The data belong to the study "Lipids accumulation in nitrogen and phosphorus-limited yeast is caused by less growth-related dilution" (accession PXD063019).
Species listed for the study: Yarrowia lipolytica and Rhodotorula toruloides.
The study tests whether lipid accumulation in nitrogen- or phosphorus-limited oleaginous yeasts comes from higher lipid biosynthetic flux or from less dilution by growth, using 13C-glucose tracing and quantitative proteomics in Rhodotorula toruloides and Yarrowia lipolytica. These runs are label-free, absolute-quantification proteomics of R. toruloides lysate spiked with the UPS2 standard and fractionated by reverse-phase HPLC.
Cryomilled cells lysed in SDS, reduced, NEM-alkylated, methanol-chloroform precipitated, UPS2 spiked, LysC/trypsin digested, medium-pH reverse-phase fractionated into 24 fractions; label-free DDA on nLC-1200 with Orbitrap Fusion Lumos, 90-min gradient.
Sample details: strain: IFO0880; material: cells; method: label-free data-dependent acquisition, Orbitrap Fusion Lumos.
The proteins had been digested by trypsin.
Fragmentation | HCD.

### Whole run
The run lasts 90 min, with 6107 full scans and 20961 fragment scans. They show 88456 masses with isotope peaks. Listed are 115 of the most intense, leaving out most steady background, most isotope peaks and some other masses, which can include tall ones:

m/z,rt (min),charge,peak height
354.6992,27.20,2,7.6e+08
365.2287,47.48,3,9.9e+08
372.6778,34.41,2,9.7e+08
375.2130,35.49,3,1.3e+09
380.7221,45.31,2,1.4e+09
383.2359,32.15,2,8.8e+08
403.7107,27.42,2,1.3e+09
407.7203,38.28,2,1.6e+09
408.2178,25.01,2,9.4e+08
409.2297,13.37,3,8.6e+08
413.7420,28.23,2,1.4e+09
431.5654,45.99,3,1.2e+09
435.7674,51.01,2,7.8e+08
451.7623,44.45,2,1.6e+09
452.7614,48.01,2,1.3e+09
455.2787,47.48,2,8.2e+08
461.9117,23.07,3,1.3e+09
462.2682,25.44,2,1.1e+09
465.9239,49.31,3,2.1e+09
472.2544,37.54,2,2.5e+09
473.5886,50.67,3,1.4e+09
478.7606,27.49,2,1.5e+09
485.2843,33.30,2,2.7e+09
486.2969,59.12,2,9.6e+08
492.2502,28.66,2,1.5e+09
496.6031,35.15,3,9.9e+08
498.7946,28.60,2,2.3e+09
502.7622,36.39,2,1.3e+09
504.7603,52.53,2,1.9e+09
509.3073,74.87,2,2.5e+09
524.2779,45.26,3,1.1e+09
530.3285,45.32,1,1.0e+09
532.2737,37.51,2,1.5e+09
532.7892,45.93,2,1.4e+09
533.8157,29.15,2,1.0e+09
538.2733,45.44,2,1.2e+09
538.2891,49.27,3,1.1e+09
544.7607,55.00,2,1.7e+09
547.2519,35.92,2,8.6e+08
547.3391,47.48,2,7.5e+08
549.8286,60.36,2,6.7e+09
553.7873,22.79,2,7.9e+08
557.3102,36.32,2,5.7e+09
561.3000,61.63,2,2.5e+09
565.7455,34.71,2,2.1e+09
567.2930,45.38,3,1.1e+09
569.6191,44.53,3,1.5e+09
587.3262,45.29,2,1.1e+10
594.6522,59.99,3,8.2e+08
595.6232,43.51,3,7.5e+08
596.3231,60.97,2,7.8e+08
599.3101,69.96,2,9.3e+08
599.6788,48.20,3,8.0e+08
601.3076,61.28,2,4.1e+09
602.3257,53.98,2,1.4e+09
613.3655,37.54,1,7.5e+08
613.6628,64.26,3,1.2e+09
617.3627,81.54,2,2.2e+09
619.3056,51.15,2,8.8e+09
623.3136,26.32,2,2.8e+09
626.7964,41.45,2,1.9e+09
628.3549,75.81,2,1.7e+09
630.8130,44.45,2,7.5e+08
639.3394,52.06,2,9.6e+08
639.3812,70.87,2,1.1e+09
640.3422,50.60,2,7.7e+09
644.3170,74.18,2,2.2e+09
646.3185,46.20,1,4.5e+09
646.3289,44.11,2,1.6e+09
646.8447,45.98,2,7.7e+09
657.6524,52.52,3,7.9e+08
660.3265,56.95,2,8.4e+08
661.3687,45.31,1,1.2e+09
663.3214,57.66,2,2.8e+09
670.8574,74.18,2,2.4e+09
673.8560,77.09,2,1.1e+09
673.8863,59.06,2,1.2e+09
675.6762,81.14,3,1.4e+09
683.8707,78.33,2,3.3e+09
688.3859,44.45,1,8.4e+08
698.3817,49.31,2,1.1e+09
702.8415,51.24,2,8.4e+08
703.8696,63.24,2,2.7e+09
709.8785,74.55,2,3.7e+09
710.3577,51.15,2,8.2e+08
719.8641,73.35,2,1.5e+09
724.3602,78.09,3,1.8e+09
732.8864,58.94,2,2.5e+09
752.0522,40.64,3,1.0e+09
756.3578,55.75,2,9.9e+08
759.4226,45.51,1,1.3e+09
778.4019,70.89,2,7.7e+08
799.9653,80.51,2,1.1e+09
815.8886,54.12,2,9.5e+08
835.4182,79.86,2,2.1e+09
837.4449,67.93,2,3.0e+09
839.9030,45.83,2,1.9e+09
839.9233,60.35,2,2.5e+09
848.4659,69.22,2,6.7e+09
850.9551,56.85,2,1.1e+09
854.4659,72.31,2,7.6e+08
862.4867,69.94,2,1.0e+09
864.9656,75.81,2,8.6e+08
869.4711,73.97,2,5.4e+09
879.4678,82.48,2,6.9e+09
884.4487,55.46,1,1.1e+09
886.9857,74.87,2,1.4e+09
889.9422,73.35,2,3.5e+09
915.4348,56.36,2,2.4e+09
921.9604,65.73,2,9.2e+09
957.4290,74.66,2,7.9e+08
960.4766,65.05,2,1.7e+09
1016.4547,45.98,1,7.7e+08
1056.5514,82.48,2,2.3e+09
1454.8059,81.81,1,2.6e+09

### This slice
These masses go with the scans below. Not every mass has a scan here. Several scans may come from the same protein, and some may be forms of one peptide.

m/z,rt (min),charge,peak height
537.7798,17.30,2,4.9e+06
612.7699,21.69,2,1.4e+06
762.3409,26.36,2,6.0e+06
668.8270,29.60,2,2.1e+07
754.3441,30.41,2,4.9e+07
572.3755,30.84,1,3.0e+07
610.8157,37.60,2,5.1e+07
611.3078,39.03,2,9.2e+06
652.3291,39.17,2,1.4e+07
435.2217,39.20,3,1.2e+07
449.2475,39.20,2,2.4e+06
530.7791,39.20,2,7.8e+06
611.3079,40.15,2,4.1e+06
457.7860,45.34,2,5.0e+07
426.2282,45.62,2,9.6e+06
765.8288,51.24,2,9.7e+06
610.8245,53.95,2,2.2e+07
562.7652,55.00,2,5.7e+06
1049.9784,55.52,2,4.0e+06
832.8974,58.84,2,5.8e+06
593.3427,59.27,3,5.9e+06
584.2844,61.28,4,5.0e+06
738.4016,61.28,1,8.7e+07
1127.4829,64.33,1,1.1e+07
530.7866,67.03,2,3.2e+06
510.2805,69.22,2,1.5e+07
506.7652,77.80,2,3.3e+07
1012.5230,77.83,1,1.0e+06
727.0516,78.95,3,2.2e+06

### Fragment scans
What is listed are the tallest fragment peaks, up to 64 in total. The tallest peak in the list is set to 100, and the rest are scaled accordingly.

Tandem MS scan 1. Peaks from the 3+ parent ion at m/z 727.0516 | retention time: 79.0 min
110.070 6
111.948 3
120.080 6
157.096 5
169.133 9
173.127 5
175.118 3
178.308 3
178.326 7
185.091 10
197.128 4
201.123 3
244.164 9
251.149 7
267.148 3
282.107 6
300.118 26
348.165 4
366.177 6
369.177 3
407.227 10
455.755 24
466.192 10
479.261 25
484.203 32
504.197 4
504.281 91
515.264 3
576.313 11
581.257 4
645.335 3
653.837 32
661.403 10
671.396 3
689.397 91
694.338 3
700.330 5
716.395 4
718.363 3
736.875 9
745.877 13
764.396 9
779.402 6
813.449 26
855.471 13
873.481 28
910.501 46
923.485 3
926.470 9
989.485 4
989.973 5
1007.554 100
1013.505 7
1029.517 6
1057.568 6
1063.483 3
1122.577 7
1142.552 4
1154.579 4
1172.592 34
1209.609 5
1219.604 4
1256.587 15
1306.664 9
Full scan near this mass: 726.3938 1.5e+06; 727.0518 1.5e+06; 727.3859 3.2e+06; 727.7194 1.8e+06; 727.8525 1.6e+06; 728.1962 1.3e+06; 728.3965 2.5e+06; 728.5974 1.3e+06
Candidates, best first:
  HLDLPIPSPSDPPPPEVFPK | 99%
Peak labels: imm. H = 110.070, imm. F = 120.080, int(PS-CO) = 157.096, int(PS) = 185.091, y2+ = 244.164, b2+ = 251.149, int(PSD-H2O) = 282.107, int(PSD) = 300.118, b3-H2O+ = 348.165, b3+ = 366.177, int(PSPS) = 369.177, y7++ = 407.227, y8++ = 455.755, b4+ = 479.261, int(PSPSD) = 484.203, y9++ = 504.281, b5+ = 576.313, int(PSPSDP) = 581.257, y12++ = 653.837, a6+ = 661.403, b6+ = 689.397, y6+ = 716.395, y14-H2O++ = 736.875, y14++ = 745.877, y7+ = 813.449, b8-H2O+ = 855.471, b8+ = 873.481, y8+ = 910.501, y9+ = 1007.554, b10+ = 1057.568, y10+ = 1122.577, b11-H2O+ = 1154.579, b11+ = 1172.592, y11+ = 1209.609, y12+ = 1306.664

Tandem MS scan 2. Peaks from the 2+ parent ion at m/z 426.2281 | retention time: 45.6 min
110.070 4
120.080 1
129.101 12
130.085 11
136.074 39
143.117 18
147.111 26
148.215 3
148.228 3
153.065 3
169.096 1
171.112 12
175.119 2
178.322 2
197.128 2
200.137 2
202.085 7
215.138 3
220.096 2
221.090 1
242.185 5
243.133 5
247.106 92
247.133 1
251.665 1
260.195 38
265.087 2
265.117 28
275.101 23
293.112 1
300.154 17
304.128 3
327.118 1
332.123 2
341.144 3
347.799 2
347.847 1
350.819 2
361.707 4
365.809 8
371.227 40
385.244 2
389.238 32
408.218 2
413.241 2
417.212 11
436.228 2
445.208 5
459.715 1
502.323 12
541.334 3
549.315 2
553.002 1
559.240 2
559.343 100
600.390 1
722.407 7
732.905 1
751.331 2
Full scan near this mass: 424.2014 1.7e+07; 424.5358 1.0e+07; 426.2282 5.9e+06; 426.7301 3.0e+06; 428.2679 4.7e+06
Candidates, best first:
  EYGLELK | 95%
Peak labels: y1-H2O+ = 129.101, y1-NH3+ = 130.085, imm. Y = 136.074, int(GL-CO) = 143.117, y1+ = 147.111, int(GL) = 171.112, int(LE-CO) = 215.138, int(YG) = 221.090, y2-H2O+ = 242.185, int(LE) = 243.133, y4++ = 251.665, y2+ = 260.195, a2+ = 265.117, b2-H2O+ = 275.101, b2+ = 293.112, int(GLE) = 300.154, b3-H2O+ = 332.123, y6++ = 361.707, y3-H2O+ = 371.227, y3+ = 389.238, int(GLEL) = 413.241, b4-H2O+ = 445.208, y4+ = 502.323, y5-H2O+ = 541.334, y5+ = 559.343, y6+ = 722.407

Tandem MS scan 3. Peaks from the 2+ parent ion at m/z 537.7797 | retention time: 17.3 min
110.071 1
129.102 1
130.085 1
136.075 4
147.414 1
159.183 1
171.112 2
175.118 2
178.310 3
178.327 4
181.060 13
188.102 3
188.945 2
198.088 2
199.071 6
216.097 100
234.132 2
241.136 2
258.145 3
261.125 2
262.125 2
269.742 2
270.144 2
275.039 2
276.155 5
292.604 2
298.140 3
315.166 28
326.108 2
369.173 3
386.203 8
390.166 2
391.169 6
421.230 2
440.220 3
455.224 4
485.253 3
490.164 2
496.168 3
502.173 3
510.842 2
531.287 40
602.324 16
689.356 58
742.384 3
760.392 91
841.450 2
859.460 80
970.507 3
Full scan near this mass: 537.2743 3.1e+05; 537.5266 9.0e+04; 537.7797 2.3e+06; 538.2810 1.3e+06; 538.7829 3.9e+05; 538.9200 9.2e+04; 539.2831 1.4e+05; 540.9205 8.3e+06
Candidates, best first:
  SQVASAPSTAR | 99%
Peak labels: int(VA) = 171.112, y1+ = 175.118, a2+ = 188.102, b2-H2O+ = 198.088, b2-NH3+ = 199.071, b2+ = 216.097, int(VAS) = 258.145, b3-NH3+ = 298.140, b3+ = 315.166, b4-NH3+ = 369.173, b4+ = 386.203, y9-H2O++ = 421.230, b5-H2O+ = 455.224, y10-H2O++ = 485.253, y5+ = 531.287, y6+ = 602.324, y7+ = 689.356, y8-H2O+ = 742.384, y8+ = 760.392, y9-H2O+ = 841.450, y9+ = 859.460

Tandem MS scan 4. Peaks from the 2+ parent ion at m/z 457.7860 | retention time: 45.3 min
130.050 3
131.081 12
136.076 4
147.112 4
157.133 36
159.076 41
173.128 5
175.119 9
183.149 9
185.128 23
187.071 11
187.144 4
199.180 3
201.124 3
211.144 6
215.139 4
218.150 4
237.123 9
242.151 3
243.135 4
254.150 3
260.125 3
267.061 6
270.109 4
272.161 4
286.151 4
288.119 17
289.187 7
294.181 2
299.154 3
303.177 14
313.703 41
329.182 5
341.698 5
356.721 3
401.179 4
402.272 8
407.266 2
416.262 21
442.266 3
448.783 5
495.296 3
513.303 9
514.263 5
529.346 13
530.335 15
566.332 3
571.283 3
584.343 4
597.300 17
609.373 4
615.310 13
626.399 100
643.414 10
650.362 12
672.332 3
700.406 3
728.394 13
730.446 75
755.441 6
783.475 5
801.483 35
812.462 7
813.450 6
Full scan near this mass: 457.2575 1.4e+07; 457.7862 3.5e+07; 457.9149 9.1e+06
Candidates, best first:
  LASLQLAAK | 99%
Peak labels: int(AS-CO) = 131.081, y1+ = 147.112, a2+ = 157.133, int(AS) = 159.076, b2+ = 185.128, y2-NH3+ = 201.124, y2+ = 218.150, int(LQ) = 242.151, b3-H2O+ = 254.150, b3+ = 272.161, y3+ = 289.187, int(SLQ) = 329.182, y7-H2O++ = 356.721, y4+ = 402.272, int(SLQL) = 442.266, p-H2O++ = 448.783, b5-H2O+ = 495.296, b5+ = 513.303, y5+ = 530.335, y6+ = 643.414, y7+ = 730.446, y8-H2O+ = 783.475, y8+ = 801.483

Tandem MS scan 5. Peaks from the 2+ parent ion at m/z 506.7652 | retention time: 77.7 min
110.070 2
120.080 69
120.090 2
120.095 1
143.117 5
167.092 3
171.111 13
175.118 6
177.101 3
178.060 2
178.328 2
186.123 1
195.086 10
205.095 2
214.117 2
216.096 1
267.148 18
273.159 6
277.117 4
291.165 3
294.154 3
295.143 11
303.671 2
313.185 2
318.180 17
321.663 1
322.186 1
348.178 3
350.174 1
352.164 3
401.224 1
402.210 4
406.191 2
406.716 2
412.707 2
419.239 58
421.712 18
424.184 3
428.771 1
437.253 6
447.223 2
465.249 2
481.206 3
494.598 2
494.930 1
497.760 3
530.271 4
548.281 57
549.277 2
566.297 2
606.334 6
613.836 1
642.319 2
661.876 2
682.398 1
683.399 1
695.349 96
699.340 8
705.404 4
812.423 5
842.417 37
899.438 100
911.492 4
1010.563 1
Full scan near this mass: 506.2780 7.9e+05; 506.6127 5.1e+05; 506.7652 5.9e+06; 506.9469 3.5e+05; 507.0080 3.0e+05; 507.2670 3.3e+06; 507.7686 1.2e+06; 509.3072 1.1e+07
Candidates, best first:
  LGFFEPFR | 99%
Peak labels: imm. F = 120.080, a2+ = 143.117, b2+ = 171.111, y1+ = 175.118, int(GF-CO) = 177.101, int(GF) = 205.095, int(FF-CO) = 267.148, int(FE) = 277.117, int(FF) = 295.143, b3+ = 318.180, y2+ = 322.186, y5++ = 348.178, int(GFF) = 352.164, y3-NH3+ = 402.210, y6-H2O++ = 412.707, y3+ = 419.239, y6++ = 421.712, int(FFE) = 424.184, a4+ = 437.253, b4+ = 465.249, int(GFFE) = 481.206, p-H2O++ = 497.760, y4-H2O+ = 530.271, y4+ = 548.281, y5+ = 695.349, y6+ = 842.417, y7+ = 899.438

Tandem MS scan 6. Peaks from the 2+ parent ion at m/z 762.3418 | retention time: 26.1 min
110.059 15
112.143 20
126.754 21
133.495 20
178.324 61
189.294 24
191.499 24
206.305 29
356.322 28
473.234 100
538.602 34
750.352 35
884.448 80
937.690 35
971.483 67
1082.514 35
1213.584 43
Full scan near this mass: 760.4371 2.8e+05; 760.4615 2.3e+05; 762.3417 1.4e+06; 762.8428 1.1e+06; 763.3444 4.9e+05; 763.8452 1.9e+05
Candidates, best first:
  M(+15.99)YNQSPNSIGPDGK | 90%
Peak labels: y5+ = 473.234, y9+ = 884.448, y10+ = 971.483, y11-NH3+ = 1082.514, y12+ = 1213.584

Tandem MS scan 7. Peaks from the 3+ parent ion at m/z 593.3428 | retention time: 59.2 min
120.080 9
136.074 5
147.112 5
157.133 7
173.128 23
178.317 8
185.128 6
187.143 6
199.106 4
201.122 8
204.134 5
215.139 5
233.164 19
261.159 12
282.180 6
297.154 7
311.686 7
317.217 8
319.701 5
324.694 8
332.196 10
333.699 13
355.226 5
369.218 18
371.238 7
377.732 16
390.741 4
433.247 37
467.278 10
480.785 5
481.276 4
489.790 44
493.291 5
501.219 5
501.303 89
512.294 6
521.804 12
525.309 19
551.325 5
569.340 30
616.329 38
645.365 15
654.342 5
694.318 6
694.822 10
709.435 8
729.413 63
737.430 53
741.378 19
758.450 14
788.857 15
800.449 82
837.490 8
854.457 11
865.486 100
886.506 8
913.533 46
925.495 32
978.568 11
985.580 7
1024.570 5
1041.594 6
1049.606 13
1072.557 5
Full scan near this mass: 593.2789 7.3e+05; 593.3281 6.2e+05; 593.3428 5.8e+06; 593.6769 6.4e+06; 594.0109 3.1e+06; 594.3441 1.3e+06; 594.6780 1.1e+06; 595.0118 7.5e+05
Candidates, best first:
  TLRPTPAQLAIDPSLGK | 99%
Peak labels: y1+ = 147.112, int(LA-CO) = 157.133, int(SL-CO) = 173.128, int(LA) = 185.128, a2+ = 187.143, int(PT) = 199.106, int(SL) = 201.122, y2+ = 204.134, b2+ = 215.139, int(PAQ) = 297.154, y3+ = 317.217, b6-H2O++ = 324.694, b6++ = 333.699, b7++ = 369.218, b3+ = 371.238, b8++ = 433.247, b9-H2O++ = 480.785, b9-NH3++ = 481.276, b9++ = 489.790, y5+ = 501.303, y10-H2O++ = 512.294, b10++ = 525.309, b5-H2O+ = 551.325, b5+ = 569.340, y6+ = 616.329, a7+ = 709.435, y7+ = 729.413, b7+ = 737.430, y8+ = 800.449, a8+ = 837.490, b8+ = 865.486, y9+ = 913.533, b9+ = 978.568, y10-NH3+ = 1024.570, y10+ = 1041.594, b10+ = 1049.606

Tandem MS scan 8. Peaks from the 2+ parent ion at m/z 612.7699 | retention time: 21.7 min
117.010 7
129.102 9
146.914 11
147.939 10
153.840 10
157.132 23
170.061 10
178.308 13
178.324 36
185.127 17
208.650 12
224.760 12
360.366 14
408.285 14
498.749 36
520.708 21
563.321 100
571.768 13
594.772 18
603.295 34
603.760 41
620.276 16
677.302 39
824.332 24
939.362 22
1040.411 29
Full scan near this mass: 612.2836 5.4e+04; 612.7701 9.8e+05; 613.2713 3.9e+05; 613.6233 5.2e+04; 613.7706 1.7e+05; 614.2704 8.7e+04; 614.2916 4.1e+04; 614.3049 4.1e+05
Candidates, best first: unassigned

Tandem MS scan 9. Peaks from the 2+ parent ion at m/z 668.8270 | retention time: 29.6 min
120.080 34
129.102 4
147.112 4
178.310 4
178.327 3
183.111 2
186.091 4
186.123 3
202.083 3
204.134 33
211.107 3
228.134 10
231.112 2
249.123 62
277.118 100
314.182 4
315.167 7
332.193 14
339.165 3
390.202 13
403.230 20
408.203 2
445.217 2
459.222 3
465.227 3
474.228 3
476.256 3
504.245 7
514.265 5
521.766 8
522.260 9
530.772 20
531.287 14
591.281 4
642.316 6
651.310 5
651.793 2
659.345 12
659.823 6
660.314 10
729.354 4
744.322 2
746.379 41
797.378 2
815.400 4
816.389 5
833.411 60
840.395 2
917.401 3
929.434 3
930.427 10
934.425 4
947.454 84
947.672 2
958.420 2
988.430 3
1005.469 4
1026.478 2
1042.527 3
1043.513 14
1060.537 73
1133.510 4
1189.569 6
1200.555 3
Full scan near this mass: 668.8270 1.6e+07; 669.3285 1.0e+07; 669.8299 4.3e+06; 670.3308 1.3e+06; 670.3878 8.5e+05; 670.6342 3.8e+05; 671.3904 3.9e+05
Candidates, best first:
  FELNSSQQAQGK | 99%
Peak labels: imm. F = 120.080, y1-H2O+ = 129.102, y1+ = 147.112, y2-H2O+ = 186.123, int(NS) = 202.083, y2+ = 204.134, int(LN) = 228.134, a2+ = 249.123, b2+ = 277.118, y3-H2O+ = 314.182, y3-NH3+ = 315.167, y3+ = 332.193, b3+ = 390.202, y4+ = 403.230, y8-H2O++ = 408.203, y9-H2O++ = 465.227, y9++ = 474.228, b4+ = 504.245, y5-NH3+ = 514.265, y10-H2O++ = 521.766, y10-NH3++ = 522.260, y10++ = 530.772, y5+ = 531.287, b5+ = 591.281, y6-NH3+ = 642.316, y6+ = 659.345, p-H2O++ = 659.823, p-NH3++ = 660.314, y7-NH3+ = 729.354, y7+ = 746.379, y8-H2O+ = 815.400, y8-NH3+ = 816.389, y8+ = 833.411, b8-NH3+ = 917.401, y9-H2O+ = 929.434, y9-NH3+ = 930.427, b8+ = 934.425, y9+ = 947.454, b9-NH3+ = 988.430, b9+ = 1005.469, y10-H2O+ = 1042.527, y10-NH3+ = 1043.513, y10+ = 1060.537, y11+ = 1189.569

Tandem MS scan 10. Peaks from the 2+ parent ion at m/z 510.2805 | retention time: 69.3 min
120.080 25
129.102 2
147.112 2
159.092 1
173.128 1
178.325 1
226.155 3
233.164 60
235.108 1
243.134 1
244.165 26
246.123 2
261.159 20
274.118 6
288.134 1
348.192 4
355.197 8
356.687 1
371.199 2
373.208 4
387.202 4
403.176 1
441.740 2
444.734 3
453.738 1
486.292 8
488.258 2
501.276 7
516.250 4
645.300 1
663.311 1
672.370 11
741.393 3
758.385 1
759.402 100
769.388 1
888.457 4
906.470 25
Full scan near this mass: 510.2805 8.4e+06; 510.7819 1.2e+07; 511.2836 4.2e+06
Candidates, best first:
  LFSWIEPK | 99%
Peak labels: imm. F = 120.080, y1-H2O+ = 129.102, y1+ = 147.112, imm. W = 159.092, y2-H2O+ = 226.155, a2+ = 233.164, int(FS) = 235.108, int(IE) = 243.134, y2+ = 244.165, int(SW-CO) = 246.123, b2+ = 261.159, int(SW) = 274.118, b3+ = 348.192, y3-H2O+ = 355.197, y6-H2O++ = 371.199, y3+ = 373.208, int(SWI) = 387.202, y7-H2O++ = 444.734, y7++ = 453.738, y4+ = 486.292, p-H2O++ = 501.276, y5+ = 672.370, y6-H2O+ = 741.393, b6-H2O+ = 758.385, y6+ = 759.402, y7-H2O+ = 888.457, y7+ = 906.470

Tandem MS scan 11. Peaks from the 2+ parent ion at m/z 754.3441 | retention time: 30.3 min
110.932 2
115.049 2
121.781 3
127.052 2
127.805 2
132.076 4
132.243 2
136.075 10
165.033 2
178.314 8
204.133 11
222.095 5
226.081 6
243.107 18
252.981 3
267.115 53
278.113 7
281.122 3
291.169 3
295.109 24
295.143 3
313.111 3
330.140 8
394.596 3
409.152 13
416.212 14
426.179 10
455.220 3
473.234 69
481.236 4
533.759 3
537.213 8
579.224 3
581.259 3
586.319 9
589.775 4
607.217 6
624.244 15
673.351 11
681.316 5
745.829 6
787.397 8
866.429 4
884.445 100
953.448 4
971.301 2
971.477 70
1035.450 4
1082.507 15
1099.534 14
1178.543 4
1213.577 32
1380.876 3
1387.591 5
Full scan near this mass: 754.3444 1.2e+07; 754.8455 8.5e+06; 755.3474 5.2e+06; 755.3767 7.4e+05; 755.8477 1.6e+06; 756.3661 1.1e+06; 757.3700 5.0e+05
Compared with scan 6, the neutral mass is about 16.00 Da lighter. Shared peaks include scan 6's y5+, y9+, y10+ and y12+.
Candidates, best first:
  MYNQSPNSIGPDGK | 99%
Peak labels: imm. Y = 136.075, y2+ = 204.133, int(NQ) = 243.107, a2+ = 267.115, int(YN) = 278.113, b2+ = 295.109, int(NQS) = 330.140, b3+ = 409.152, y4+ = 416.212, y5-H2O+ = 455.220, y5+ = 473.234, b4+ = 537.213, y6+ = 586.319, b5-NH3+ = 607.217, b5+ = 624.244, y7+ = 673.351, p-NH3++ = 745.829, y8+ = 787.397, y9-H2O+ = 866.429, y9+ = 884.445, y10+ = 971.477, b9+ = 1035.450, y11-NH3+ = 1082.507, y11+ = 1099.534, y12+ = 1213.577

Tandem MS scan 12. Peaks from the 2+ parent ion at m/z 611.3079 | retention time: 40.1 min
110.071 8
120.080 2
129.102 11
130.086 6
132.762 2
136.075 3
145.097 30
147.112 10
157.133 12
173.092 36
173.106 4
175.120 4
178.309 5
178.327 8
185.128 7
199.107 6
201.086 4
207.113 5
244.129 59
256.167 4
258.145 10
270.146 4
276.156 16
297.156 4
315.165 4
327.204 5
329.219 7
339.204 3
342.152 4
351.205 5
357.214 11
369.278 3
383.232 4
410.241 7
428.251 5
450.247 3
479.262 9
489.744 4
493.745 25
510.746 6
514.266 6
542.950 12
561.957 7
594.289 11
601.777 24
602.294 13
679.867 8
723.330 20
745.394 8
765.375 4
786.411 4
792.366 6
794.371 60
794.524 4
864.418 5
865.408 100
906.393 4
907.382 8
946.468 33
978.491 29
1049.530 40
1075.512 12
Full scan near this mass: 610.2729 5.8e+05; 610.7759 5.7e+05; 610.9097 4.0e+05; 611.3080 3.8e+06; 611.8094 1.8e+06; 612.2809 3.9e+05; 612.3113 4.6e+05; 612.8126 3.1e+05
Candidates, best first:
  TAALAAEN(+0.98)GAGFK | 99%
Peak labels: imm. F = 120.080, y1-H2O+ = 129.102, y1-NH3+ = 130.086, a2+ = 145.097, y1+ = 147.112, int(AL-CO) = 157.133, b2+ = 173.092, int(AL) = 185.128, int(AE) = 201.086, b3+ = 244.129, int(AAL) = 256.167, int(AALA) = 327.204, a4+ = 329.219, b4-H2O+ = 339.204, y3+ = 351.205, b4+ = 357.214, b5-H2O+ = 410.241, b5+ = 428.251, y5+ = 479.262, y10++ = 489.744, y6+ = 594.289, y7+ = 723.330, y8+ = 794.371, y9+ = 865.408, y10+ = 978.491, y11+ = 1049.530, b12+ = 1075.512

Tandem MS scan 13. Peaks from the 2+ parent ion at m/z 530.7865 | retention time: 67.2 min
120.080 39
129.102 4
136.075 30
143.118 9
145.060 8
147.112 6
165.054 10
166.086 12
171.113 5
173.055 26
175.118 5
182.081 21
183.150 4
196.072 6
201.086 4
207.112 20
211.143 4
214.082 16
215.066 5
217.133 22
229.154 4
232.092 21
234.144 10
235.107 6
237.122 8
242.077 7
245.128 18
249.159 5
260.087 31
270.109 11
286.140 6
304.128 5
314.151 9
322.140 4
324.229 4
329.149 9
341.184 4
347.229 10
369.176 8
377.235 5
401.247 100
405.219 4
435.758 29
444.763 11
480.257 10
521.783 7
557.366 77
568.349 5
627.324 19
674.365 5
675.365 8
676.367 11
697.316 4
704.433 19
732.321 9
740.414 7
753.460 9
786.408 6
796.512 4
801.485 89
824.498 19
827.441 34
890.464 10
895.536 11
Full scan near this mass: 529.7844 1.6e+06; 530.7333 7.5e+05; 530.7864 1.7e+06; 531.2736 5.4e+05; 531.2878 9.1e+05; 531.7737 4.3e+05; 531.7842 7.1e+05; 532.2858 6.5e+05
Candidates, best first:
  DGSPFPILSK | 99%
Peak labels: imm. F = 120.080, y1-H2O+ = 129.102, a2+ = 145.060, y1+ = 147.112, b2+ = 173.055, int(PI-CO) = 183.150, int(PI) = 211.143, int(PF-CO) = 217.133, a3+ = 232.092, y2+ = 234.144, b3-H2O+ = 242.077, int(PF) = 245.128, b3+ = 260.087, int(PIL) = 324.229, y3+ = 347.229, y7++ = 401.247, y8-H2O++ = 435.758, y8++ = 444.763, p-H2O++ = 521.783, y5+ = 557.366, int(PFPIL) = 568.349, y6+ = 704.433, y7+ = 801.485
Likely also present: AYSLFFASR (2+), giving y1+ = 175.118, b2+ = 235.107, b3+ = 322.140, y4+ = 480.257, y5+ = 627.324, y7+ = 827.441

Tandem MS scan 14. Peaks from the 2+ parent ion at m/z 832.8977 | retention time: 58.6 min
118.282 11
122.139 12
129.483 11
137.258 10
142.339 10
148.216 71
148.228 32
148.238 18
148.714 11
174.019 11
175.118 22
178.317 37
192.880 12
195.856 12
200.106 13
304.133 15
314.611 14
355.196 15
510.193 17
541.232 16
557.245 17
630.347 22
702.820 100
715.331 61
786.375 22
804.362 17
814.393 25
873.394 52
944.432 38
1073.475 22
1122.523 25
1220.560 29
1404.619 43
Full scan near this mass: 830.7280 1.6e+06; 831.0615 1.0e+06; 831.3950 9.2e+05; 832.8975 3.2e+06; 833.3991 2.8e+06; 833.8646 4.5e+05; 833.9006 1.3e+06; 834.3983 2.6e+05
Candidates, best first:
  FIPSFEASAPAAGEDR | 99%
Peak labels: y1+ = 175.118, y14++ = 702.820, y7+ = 715.331, y8+ = 786.375, y9+ = 873.394, y10+ = 944.432, y11+ = 1073.475, y12+ = 1220.560, y14+ = 1404.619

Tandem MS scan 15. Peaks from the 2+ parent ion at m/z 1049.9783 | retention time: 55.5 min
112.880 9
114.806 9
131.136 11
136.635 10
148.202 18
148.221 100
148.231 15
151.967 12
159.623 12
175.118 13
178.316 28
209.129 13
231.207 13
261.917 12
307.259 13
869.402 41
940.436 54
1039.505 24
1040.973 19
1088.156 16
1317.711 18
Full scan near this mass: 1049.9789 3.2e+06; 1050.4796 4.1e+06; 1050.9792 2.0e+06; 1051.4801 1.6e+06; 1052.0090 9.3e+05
Candidates, best first:
  (+42.01)-MFAGNSGGGPAAVAGPSHGQMR | 60%
  something unlisted | 40%
Peak labels: y1+ = 175.118, y8+ = 869.402, y9+ = 940.436, y10+ = 1039.505, p-H2O++ = 1040.973

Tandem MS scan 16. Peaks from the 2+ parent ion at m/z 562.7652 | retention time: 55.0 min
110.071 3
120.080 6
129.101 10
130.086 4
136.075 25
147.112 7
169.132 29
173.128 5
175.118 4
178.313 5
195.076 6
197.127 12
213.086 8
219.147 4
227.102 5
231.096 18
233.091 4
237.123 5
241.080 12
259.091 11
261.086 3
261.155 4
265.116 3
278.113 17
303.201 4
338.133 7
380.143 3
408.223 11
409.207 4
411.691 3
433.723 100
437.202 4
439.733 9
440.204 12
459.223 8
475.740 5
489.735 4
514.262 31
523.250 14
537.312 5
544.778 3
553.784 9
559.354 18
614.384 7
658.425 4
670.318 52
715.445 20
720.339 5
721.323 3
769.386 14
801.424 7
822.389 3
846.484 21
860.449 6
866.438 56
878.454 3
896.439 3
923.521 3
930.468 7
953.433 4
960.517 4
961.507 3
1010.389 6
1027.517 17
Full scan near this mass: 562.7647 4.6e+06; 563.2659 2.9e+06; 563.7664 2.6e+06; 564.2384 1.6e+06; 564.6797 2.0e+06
Candidates, best first:
  EEPVFDFNK | 99%
Peak labels: imm. F = 120.080, y1-H2O+ = 129.101, y1-NH3+ = 130.086, y1+ = 147.112, int(PV-CO) = 169.132, int(PV) = 197.127, int(EP) = 227.102, a2+ = 231.096, b2-H2O+ = 241.080, b2+ = 259.091, y2+ = 261.155, b3-H2O+ = 338.133, y3+ = 408.223, y7++ = 433.723, b4-H2O+ = 437.202, int(PVFD) = 459.223, y8-NH3++ = 489.735, y4+ = 523.250, y5+ = 670.318, y6+ = 769.386, y7+ = 866.438
Likely also present: YNMGVTAIVR (2+), giving y1+ = 175.118, b2+ = 278.113, y5+ = 559.354, y6+ = 658.425, y7+ = 715.445, y8+ = 846.484

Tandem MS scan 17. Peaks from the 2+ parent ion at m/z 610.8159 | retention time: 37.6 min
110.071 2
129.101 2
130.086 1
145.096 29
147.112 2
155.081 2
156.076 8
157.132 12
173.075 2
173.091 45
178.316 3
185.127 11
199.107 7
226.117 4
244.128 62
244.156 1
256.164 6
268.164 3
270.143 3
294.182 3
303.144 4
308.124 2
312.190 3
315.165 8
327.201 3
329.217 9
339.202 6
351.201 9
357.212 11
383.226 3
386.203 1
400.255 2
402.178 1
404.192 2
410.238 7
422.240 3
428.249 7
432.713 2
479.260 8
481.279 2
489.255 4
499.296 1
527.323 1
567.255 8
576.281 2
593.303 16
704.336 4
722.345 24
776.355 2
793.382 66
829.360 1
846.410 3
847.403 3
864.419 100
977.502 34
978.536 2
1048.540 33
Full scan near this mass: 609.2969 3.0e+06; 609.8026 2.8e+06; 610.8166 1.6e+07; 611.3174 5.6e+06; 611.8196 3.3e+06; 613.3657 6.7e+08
Relative to scan 12, the neutral mass is about 0.98 Da lighter. Recurring here: scan 12's b2+, b3+, b4+, b5+, y1+, y3+ and y5+. Shifted by that mass: scan 12's y6+ to 593.303, y7+ to 722.345, y8+ to 793.382, y9+ to 864.419, y10+ to 977.502.
Candidates, best first:
  TAALAAENGAGFK | 99%
Peak labels: y1-H2O+ = 129.101, y1-NH3+ = 130.086, a2+ = 145.096, y1+ = 147.112, b2-H2O+ = 155.081, int(AL-CO) = 157.132, b2+ = 173.091, int(AL) = 185.127, b3-H2O+ = 226.117, b3+ = 244.128, int(AAL) = 256.164, y2+ = 294.182, int(AALA) = 327.201, a4+ = 329.217, b4-H2O+ = 339.202, y3+ = 351.201, b4+ = 357.212, a5+ = 400.255, b5-H2O+ = 410.238, y4+ = 422.240, b5+ = 428.249, y9++ = 432.713, y5+ = 479.260, b6-H2O+ = 481.279, y10++ = 489.255, y6-NH3+ = 576.281, y6+ = 593.303, y7-H2O+ = 704.336, y7+ = 722.345, y8-NH3+ = 776.355, y8+ = 793.382, y9-H2O+ = 846.410, y9+ = 864.419, y10+ = 977.502, y11+ = 1048.540

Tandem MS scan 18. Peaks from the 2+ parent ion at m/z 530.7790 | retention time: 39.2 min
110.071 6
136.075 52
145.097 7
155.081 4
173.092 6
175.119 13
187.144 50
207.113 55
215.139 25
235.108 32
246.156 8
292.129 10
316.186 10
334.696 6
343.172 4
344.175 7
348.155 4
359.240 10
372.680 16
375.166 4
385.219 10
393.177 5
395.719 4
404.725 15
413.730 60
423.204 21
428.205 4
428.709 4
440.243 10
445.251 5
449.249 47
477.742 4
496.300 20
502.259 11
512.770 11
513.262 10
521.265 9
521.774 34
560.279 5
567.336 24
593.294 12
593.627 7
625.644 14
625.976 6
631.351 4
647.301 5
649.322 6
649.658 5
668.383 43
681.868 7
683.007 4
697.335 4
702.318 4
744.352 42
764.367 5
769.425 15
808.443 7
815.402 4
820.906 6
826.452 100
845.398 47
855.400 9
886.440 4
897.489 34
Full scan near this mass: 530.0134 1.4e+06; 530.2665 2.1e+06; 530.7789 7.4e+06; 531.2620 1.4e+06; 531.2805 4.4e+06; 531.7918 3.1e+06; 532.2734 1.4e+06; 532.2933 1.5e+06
Candidates, best first:
  YAGTTAHLAR | 99%
Peak labels: imm. H = 110.071, imm. Y = 136.075, int(TA-CO) = 145.097, int(TA-H2O) = 155.081, int(TA) = 173.092, y1+ = 175.119, a2+ = 207.113, b2+ = 235.108, y2+ = 246.156, b3+ = 292.129, y6++ = 334.696, y3+ = 359.240, b4-H2O+ = 375.166, y7++ = 385.219, b4+ = 393.177, y8-H2O++ = 404.725, y8++ = 413.730, y9-H2O++ = 440.243, y9++ = 449.249, y4+ = 496.300, p-H2O++ = 521.774, y5+ = 567.336, y6+ = 668.383, b7+ = 702.318, y7+ = 769.425, y8-H2O+ = 808.443, b8+ = 815.402, y8+ = 826.452, b9+ = 886.440, y9+ = 897.489

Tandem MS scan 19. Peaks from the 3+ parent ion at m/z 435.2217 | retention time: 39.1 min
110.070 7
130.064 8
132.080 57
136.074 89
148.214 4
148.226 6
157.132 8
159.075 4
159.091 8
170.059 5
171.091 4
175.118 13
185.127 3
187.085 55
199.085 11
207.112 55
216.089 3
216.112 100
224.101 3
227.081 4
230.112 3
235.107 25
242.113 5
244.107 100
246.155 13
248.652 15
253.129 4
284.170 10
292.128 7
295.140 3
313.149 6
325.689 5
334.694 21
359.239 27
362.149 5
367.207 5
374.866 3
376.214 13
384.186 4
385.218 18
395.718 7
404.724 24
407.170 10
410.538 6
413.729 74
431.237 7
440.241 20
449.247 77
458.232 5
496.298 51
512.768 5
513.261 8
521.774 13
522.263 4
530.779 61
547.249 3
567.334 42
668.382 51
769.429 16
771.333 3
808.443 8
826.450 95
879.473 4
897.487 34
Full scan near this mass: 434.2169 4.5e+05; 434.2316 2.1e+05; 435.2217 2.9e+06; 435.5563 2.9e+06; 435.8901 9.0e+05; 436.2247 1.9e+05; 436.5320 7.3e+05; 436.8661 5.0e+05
Compared with scan 18, the neutral mass is about 243.10 Da heavier. The two peak together, so the shorter may have broken off the longer in the ion source. Shared peaks include that scan's y6+, y6++, y7+, y7++, y8+, y8++, y9+ and y9++.
Candidates, best first:
  GWYAGTTAHLAR | 99%
Peak labels: imm. H = 110.070, imm. Y = 136.074, int(LA-CO) = 157.132, int(GT) = 159.075, imm. W = 159.091, y1+ = 175.118, int(LA) = 185.127, int(YA-CO) = 207.112, a2+ = 216.112, int(AGT) = 230.112, int(YA) = 235.107, b2+ = 244.107, y2+ = 246.155, y4++ = 248.652, y5++ = 284.170, int(YAG) = 292.128, y6-H2O++ = 325.689, y6++ = 334.694, y3+ = 359.239, y7-H2O++ = 376.214, y7++ = 385.218, y8-H2O++ = 404.724, b3+ = 407.170, y8++ = 413.729, y9-H2O++ = 440.241, y9++ = 449.247, y4+ = 496.298, y10-H2O++ = 521.774, y10-NH3++ = 522.263, y10++ = 530.779, y5+ = 567.334, y6+ = 668.382, y7+ = 769.429, y8-H2O+ = 808.443, y8+ = 826.450, y9-H2O+ = 879.473, y9+ = 897.487

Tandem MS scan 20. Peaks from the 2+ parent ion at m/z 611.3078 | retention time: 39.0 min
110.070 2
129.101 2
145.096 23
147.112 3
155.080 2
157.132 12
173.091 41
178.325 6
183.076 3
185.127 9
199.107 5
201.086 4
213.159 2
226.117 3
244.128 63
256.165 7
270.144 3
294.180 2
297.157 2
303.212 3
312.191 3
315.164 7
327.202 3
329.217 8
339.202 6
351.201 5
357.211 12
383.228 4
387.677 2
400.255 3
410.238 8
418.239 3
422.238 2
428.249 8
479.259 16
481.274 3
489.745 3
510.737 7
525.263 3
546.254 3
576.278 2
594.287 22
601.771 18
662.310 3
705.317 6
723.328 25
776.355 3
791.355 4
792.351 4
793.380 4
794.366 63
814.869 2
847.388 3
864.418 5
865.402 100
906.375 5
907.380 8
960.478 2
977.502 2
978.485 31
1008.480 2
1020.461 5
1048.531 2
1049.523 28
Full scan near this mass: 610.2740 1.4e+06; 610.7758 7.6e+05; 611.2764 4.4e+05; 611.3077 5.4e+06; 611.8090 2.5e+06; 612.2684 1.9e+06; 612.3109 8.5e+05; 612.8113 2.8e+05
The same precursor as scan 12. Shared peaks include that scan's y5+, y6+, y7+, y8+, y9+, y10+, y10++ and y11+.
Candidates, best first:
  TAALAAEN(+0.98)GAGFK | 99%
Peak labels: y1-H2O+ = 129.101, a2+ = 145.096, y1+ = 147.112, b2-H2O+ = 155.080, int(AL-CO) = 157.132, b2+ = 173.091, int(AE-H2O) = 183.076, int(AL) = 185.127, int(AE) = 201.086, b3-H2O+ = 226.117, b3+ = 244.128, int(AAL) = 256.165, y2+ = 294.180, int(AALA) = 327.202, a4+ = 329.217, b4-H2O+ = 339.202, y3+ = 351.201, b4+ = 357.211, a5+ = 400.255, b5-H2O+ = 410.238, y4+ = 422.238, b5+ = 428.249, y5+ = 479.259, b6-H2O+ = 481.274, y10++ = 489.745, y11++ = 525.263, y6+ = 594.287, y7-H2O+ = 705.317, y7+ = 723.328, y8-H2O+ = 776.355, y8+ = 794.366, y9-H2O+ = 847.388, y9+ = 865.402, y10-H2O+ = 960.478, y10+ = 978.485, y11+ = 1049.523

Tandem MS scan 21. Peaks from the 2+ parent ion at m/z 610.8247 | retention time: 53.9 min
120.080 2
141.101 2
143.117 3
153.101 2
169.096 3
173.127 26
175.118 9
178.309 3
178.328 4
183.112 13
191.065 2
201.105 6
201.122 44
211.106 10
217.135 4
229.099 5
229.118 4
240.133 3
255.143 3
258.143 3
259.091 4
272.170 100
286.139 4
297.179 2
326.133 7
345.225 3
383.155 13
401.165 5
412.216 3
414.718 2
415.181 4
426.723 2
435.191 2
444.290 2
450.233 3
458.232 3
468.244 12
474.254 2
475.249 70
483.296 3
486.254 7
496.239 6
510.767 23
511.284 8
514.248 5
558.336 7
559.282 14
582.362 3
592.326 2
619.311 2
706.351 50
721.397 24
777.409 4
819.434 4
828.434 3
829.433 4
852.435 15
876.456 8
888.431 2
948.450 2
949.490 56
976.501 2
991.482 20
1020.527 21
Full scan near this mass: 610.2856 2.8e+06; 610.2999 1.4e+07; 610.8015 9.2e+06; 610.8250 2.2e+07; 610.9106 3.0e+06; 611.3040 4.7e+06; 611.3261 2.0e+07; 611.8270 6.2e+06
Candidates, best first:
  SIAPMYNVAVR | 99%
Peak labels: int(AP-CO) = 141.101, int(AP) = 169.096, a2+ = 173.127, y1+ = 175.118, b2-H2O+ = 183.112, int(PM-CO) = 201.105, b2+ = 201.122, int(PM) = 229.099, y3+ = 345.225, y7++ = 426.723, y4+ = 444.290, y8++ = 475.249, y9++ = 510.767, y5+ = 558.336, y6+ = 721.397, y7+ = 852.435, y8+ = 949.490, y9+ = 1020.527
Likely also present: EVDGIFTADPR (2+), giving b2+ = 229.118, y2+ = 272.170, b4+ = 401.165, y4+ = 458.232, b5+ = 514.248, y5+ = 559.282, y6+ = 706.351, y7+ = 819.434, y8+ = 876.456, y9+ = 991.482

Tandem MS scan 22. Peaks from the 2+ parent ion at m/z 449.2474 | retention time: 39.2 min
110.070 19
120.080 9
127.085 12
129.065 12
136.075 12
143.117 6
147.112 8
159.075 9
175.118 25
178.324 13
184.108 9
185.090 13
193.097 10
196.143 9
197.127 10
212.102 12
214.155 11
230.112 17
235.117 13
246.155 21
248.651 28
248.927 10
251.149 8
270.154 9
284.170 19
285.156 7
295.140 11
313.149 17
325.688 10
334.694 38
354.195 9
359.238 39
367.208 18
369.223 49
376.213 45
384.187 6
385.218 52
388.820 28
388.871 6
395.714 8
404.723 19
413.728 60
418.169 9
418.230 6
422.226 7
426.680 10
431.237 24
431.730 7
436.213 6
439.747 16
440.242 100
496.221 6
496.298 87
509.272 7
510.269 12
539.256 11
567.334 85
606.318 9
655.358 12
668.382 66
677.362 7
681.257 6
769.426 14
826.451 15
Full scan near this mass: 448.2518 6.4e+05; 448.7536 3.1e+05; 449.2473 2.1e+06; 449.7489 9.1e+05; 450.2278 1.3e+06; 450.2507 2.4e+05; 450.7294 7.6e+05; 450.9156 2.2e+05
Against scan 18, this peptide measures about 163.06 Da lighter. The two peak together, so the shorter may have broken off the longer in the ion source. Recurring here: scan 18's y4+, y5+, y6+, y6++, y7+, y7++, y8+ and y8++. Shifted by that mass: scan 18's b3+ to 129.065 (b2+ here), b4+ to 230.112 (b3+ here), b7+ to 539.256 (b6+ here).
Candidates, best first:
  AGTTAHLAR | 99%
Peak labels: imm. H = 110.070, b2+ = 129.065, int(GT) = 159.075, y1+ = 175.118, b3-H2O+ = 212.102, b3+ = 230.112, y2+ = 246.155, y4++ = 248.651, int(HL) = 251.149, y5++ = 284.170, b4-H2O+ = 313.149, y6-H2O++ = 325.688, y6++ = 334.694, y3+ = 359.238, y7-H2O++ = 376.213, b5-H2O+ = 384.187, y7++ = 385.218, y8-H2O++ = 404.723, y8++ = 413.728, p-H2O++ = 440.242, y4+ = 496.298, b6+ = 539.256, y5+ = 567.334, y6+ = 668.382, y7+ = 769.426, y8+ = 826.451

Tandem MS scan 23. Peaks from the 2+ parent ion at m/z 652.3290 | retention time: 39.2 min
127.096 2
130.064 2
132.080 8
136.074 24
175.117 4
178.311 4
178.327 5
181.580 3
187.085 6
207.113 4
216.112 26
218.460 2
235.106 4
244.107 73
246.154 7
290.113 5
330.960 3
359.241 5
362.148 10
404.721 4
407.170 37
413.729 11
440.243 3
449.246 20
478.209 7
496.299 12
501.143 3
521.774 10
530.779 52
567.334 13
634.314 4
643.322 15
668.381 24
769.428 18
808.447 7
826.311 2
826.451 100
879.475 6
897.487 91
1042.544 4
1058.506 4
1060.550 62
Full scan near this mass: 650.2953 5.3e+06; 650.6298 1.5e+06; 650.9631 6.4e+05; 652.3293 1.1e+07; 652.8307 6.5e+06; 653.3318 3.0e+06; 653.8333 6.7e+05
The same neutral mass as scan 19, in a different charge state and at about the same time. The peaks in common include scan 19's y5+, y6+, y7+, y8+, y8++, y9+, y9++ and y10++.
Candidates, best first:
  GWYAGTTAHLAR | 99%
Peak labels: imm. Y = 136.074, y1+ = 175.117, int(YA-CO) = 207.113, a2+ = 216.112, int(YA) = 235.106, b2+ = 244.107, y2+ = 246.154, y3+ = 359.241, y8-H2O++ = 404.721, b3+ = 407.170, y8++ = 413.729, y9-H2O++ = 440.243, y9++ = 449.246, b4+ = 478.209, y4+ = 496.299, y10-H2O++ = 521.774, y10++ = 530.779, y5+ = 567.334, p-H2O++ = 643.322, y6+ = 668.381, y7+ = 769.428, y8-H2O+ = 808.447, y8+ = 826.451, y9-H2O+ = 879.475, y9+ = 897.487, y10-H2O+ = 1042.544, b10+ = 1058.506, y10+ = 1060.550

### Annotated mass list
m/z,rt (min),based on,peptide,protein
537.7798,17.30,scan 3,SQVASAPSTAR,FGENESH: predicted gene_2.191 protein (A0A0K3CDA2)
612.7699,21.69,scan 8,unlabelled,-
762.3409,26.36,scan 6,M(+15.99)YNQSPNSIGPDGK,BY PROTMAP: gi|647396241|emb|CDR38265.1| RHTO0S03e07118g1_1 [Rhodosporidium toruloides] (A0A0K3C7A7)
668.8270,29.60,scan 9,FELNSSQQAQGK,Serine/threonine-protein kinase (A0A511K9U1)
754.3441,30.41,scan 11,MYNQSPNSIGPDGK,BY PROTMAP: gi|647396241|emb|CDR38265.1| RHTO0S03e07118g1_1 [Rhodosporidium toruloides] (A0A0K3C7A7)
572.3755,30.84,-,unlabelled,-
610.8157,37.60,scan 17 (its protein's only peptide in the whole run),TAALAAENGAGFK,Succinate semialdehyde dehydrogenase (A0A2T0A4G9) (rests on one peptide)
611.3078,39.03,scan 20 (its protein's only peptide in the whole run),TAALAAEN(+0.98)GAGFK,Succinate semialdehyde dehydrogenase (A0A2T0A4G9) (rests on one peptide)
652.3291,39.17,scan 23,GWYAGTTAHLAR,BY PROTMAP: gi|647396241|emb|CDR38265.1| RHTO0S03e07118g1_1 [Rhodosporidium toruloides] (A0A0K3C7A7)
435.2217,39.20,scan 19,GWYAGTTAHLAR,BY PROTMAP: gi|647396241|emb|CDR38265.1| RHTO0S03e07118g1_1 [Rhodosporidium toruloides] (A0A0K3C7A7)
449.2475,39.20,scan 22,AGTTAHLAR,BY PROTMAP: gi|647396241|emb|CDR38265.1| RHTO0S03e07118g1_1 [Rhodosporidium toruloides] (A0A0K3C7A7)
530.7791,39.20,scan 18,YAGTTAHLAR,BY PROTMAP: gi|647396241|emb|CDR38265.1| RHTO0S03e07118g1_1 [Rhodosporidium toruloides] (A0A0K3C7A7)
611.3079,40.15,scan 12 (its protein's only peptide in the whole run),TAALAAEN(+0.98)GAGFK,Succinate semialdehyde dehydrogenase (A0A2T0A4G9) (rests on one peptide)
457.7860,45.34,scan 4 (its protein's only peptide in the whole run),LASLQLAAK,BY PROTMAP: gi|472581879|gb|EMS19594.1| checkpoint serine/threonine-protein kinase [Rhodosporidium toruloides NP11] gi|647402867|emb|CDR49069.1| RHTO0S22e02476g1_1 [Rhodosporidium toruloides] (A0A0K3CMT0) (rests on one peptide)
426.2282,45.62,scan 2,EYGLELK,FGENESH: predicted gene_2.191 protein (A0A0K3CDA2)
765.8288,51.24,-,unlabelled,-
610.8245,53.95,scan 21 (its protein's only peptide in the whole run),SIAPMYNVAVR,BY PROTMAP: gi|472585369|gb|EMS22923.1| Bromodomain-containing protein [Rhodosporidium toruloides NP11] gi|647399521|emb|CDR44368.1| RHTO0S09e03158g1_1 [Rhodosporidium toruloides] (A0A0K3CMC7) (rests on one peptide)
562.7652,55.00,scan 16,EEPVFDFNK,BY PROTMAP: gi|472584852|gb|EMS22427.1| guanine nucleotide exchange factor Vps9 [Rhodosporidium toruloides NP11] (A0A0K3CRA5)
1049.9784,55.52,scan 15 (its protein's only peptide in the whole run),(+42.01)-MFAGNSGGGPAAVAGPSHGQMR (uncertain),"BY PROTMAP: gi|472584387|gb|EMS21981.1| transcription regulator [Rhodosporidium toruloides NP11] gi|647395276|emb|CDR36569.1| RHTO0S02e03906g1_1 [Rhodosporidium toruloides] (A0A0K3CJG5), if the peptide is right (rests on one peptide)"
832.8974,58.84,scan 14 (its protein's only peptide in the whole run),FIPSFEASAPAAGEDR,"phosphatidylinositol-3,4,5-trisphosphate 3-phosphatase (A0A2T0A2Q2) (rests on one peptide)"
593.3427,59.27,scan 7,TLRPTPAQLAIDPSLGK,Serine/threonine-protein kinase (A0A511K9U1)
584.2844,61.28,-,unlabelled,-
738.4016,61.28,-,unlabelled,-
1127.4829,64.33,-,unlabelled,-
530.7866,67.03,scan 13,DGSPFPILSK,FGENESH: predicted gene_2.191 protein (A0A0K3CDA2)
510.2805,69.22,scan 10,LFSWIEPK,BY PROTMAP: gi|472584852|gb|EMS22427.1| guanine nucleotide exchange factor Vps9 [Rhodosporidium toruloides NP11] (A0A0K3CRA5)
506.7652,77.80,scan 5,LGFFEPFR,BY PROTMAP: gi|647396241|emb|CDR38265.1| RHTO0S03e07118g1_1 [Rhodosporidium toruloides] (A0A0K3C7A7)
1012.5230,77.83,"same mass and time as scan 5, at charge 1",LGFFEPFR,BY PROTMAP: gi|647396241|emb|CDR38265.1| RHTO0S03e07118g1_1 [Rhodosporidium toruloides] (A0A0K3C7A7)
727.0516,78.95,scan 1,HLDLPIPSPSDPPPPEVFPK,BY PROTMAP: gi|472584852|gb|EMS22427.1| guanine nucleotide exchange factor Vps9 [Rhodosporidium toruloides NP11] (A0A0K3CRA5)

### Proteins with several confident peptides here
- Scans 1, 10 and 16: 3 peptides of BY PROTMAP: gi|472584852|gb|EMS22427.1| guanine nucleotide exchange factor Vps9 [Rhodosporidium toruloides NP11] (FGENESH: predicted gene_18.45, A0A0K3CRA5). These scans cover residues 294-302 and 428-455 of its 866 residues.
- Scans 2, 3 and 13: 3 peptides of FGENESH: predicted gene_2.191 protein (FGENESH: predicted gene_2.191, A0A0K3CDA2). These scans cover residues 264-270, 296-305 and 745-755 of its 1182 residues.
- Scans 5, 6, 11, 18, 19, 22 and 23: 5 peptides of BY PROTMAP: gi|647396241|emb|CDR38265.1| RHTO0S03e07118g1_1 [Rhodosporidium toruloides] (FGENESH: predicted gene_1.574, A0A0K3C7A7). These scans cover residues 127-134, 279-292 and 316-327 of its 359 residues.
- Scans 7 and 9: 2 peptides of Serine/threonine-protein kinase (Rt10032_c01g0241, A0A511K9U1). These scans cover residues 151-167 and 179-190 of its 654 residues.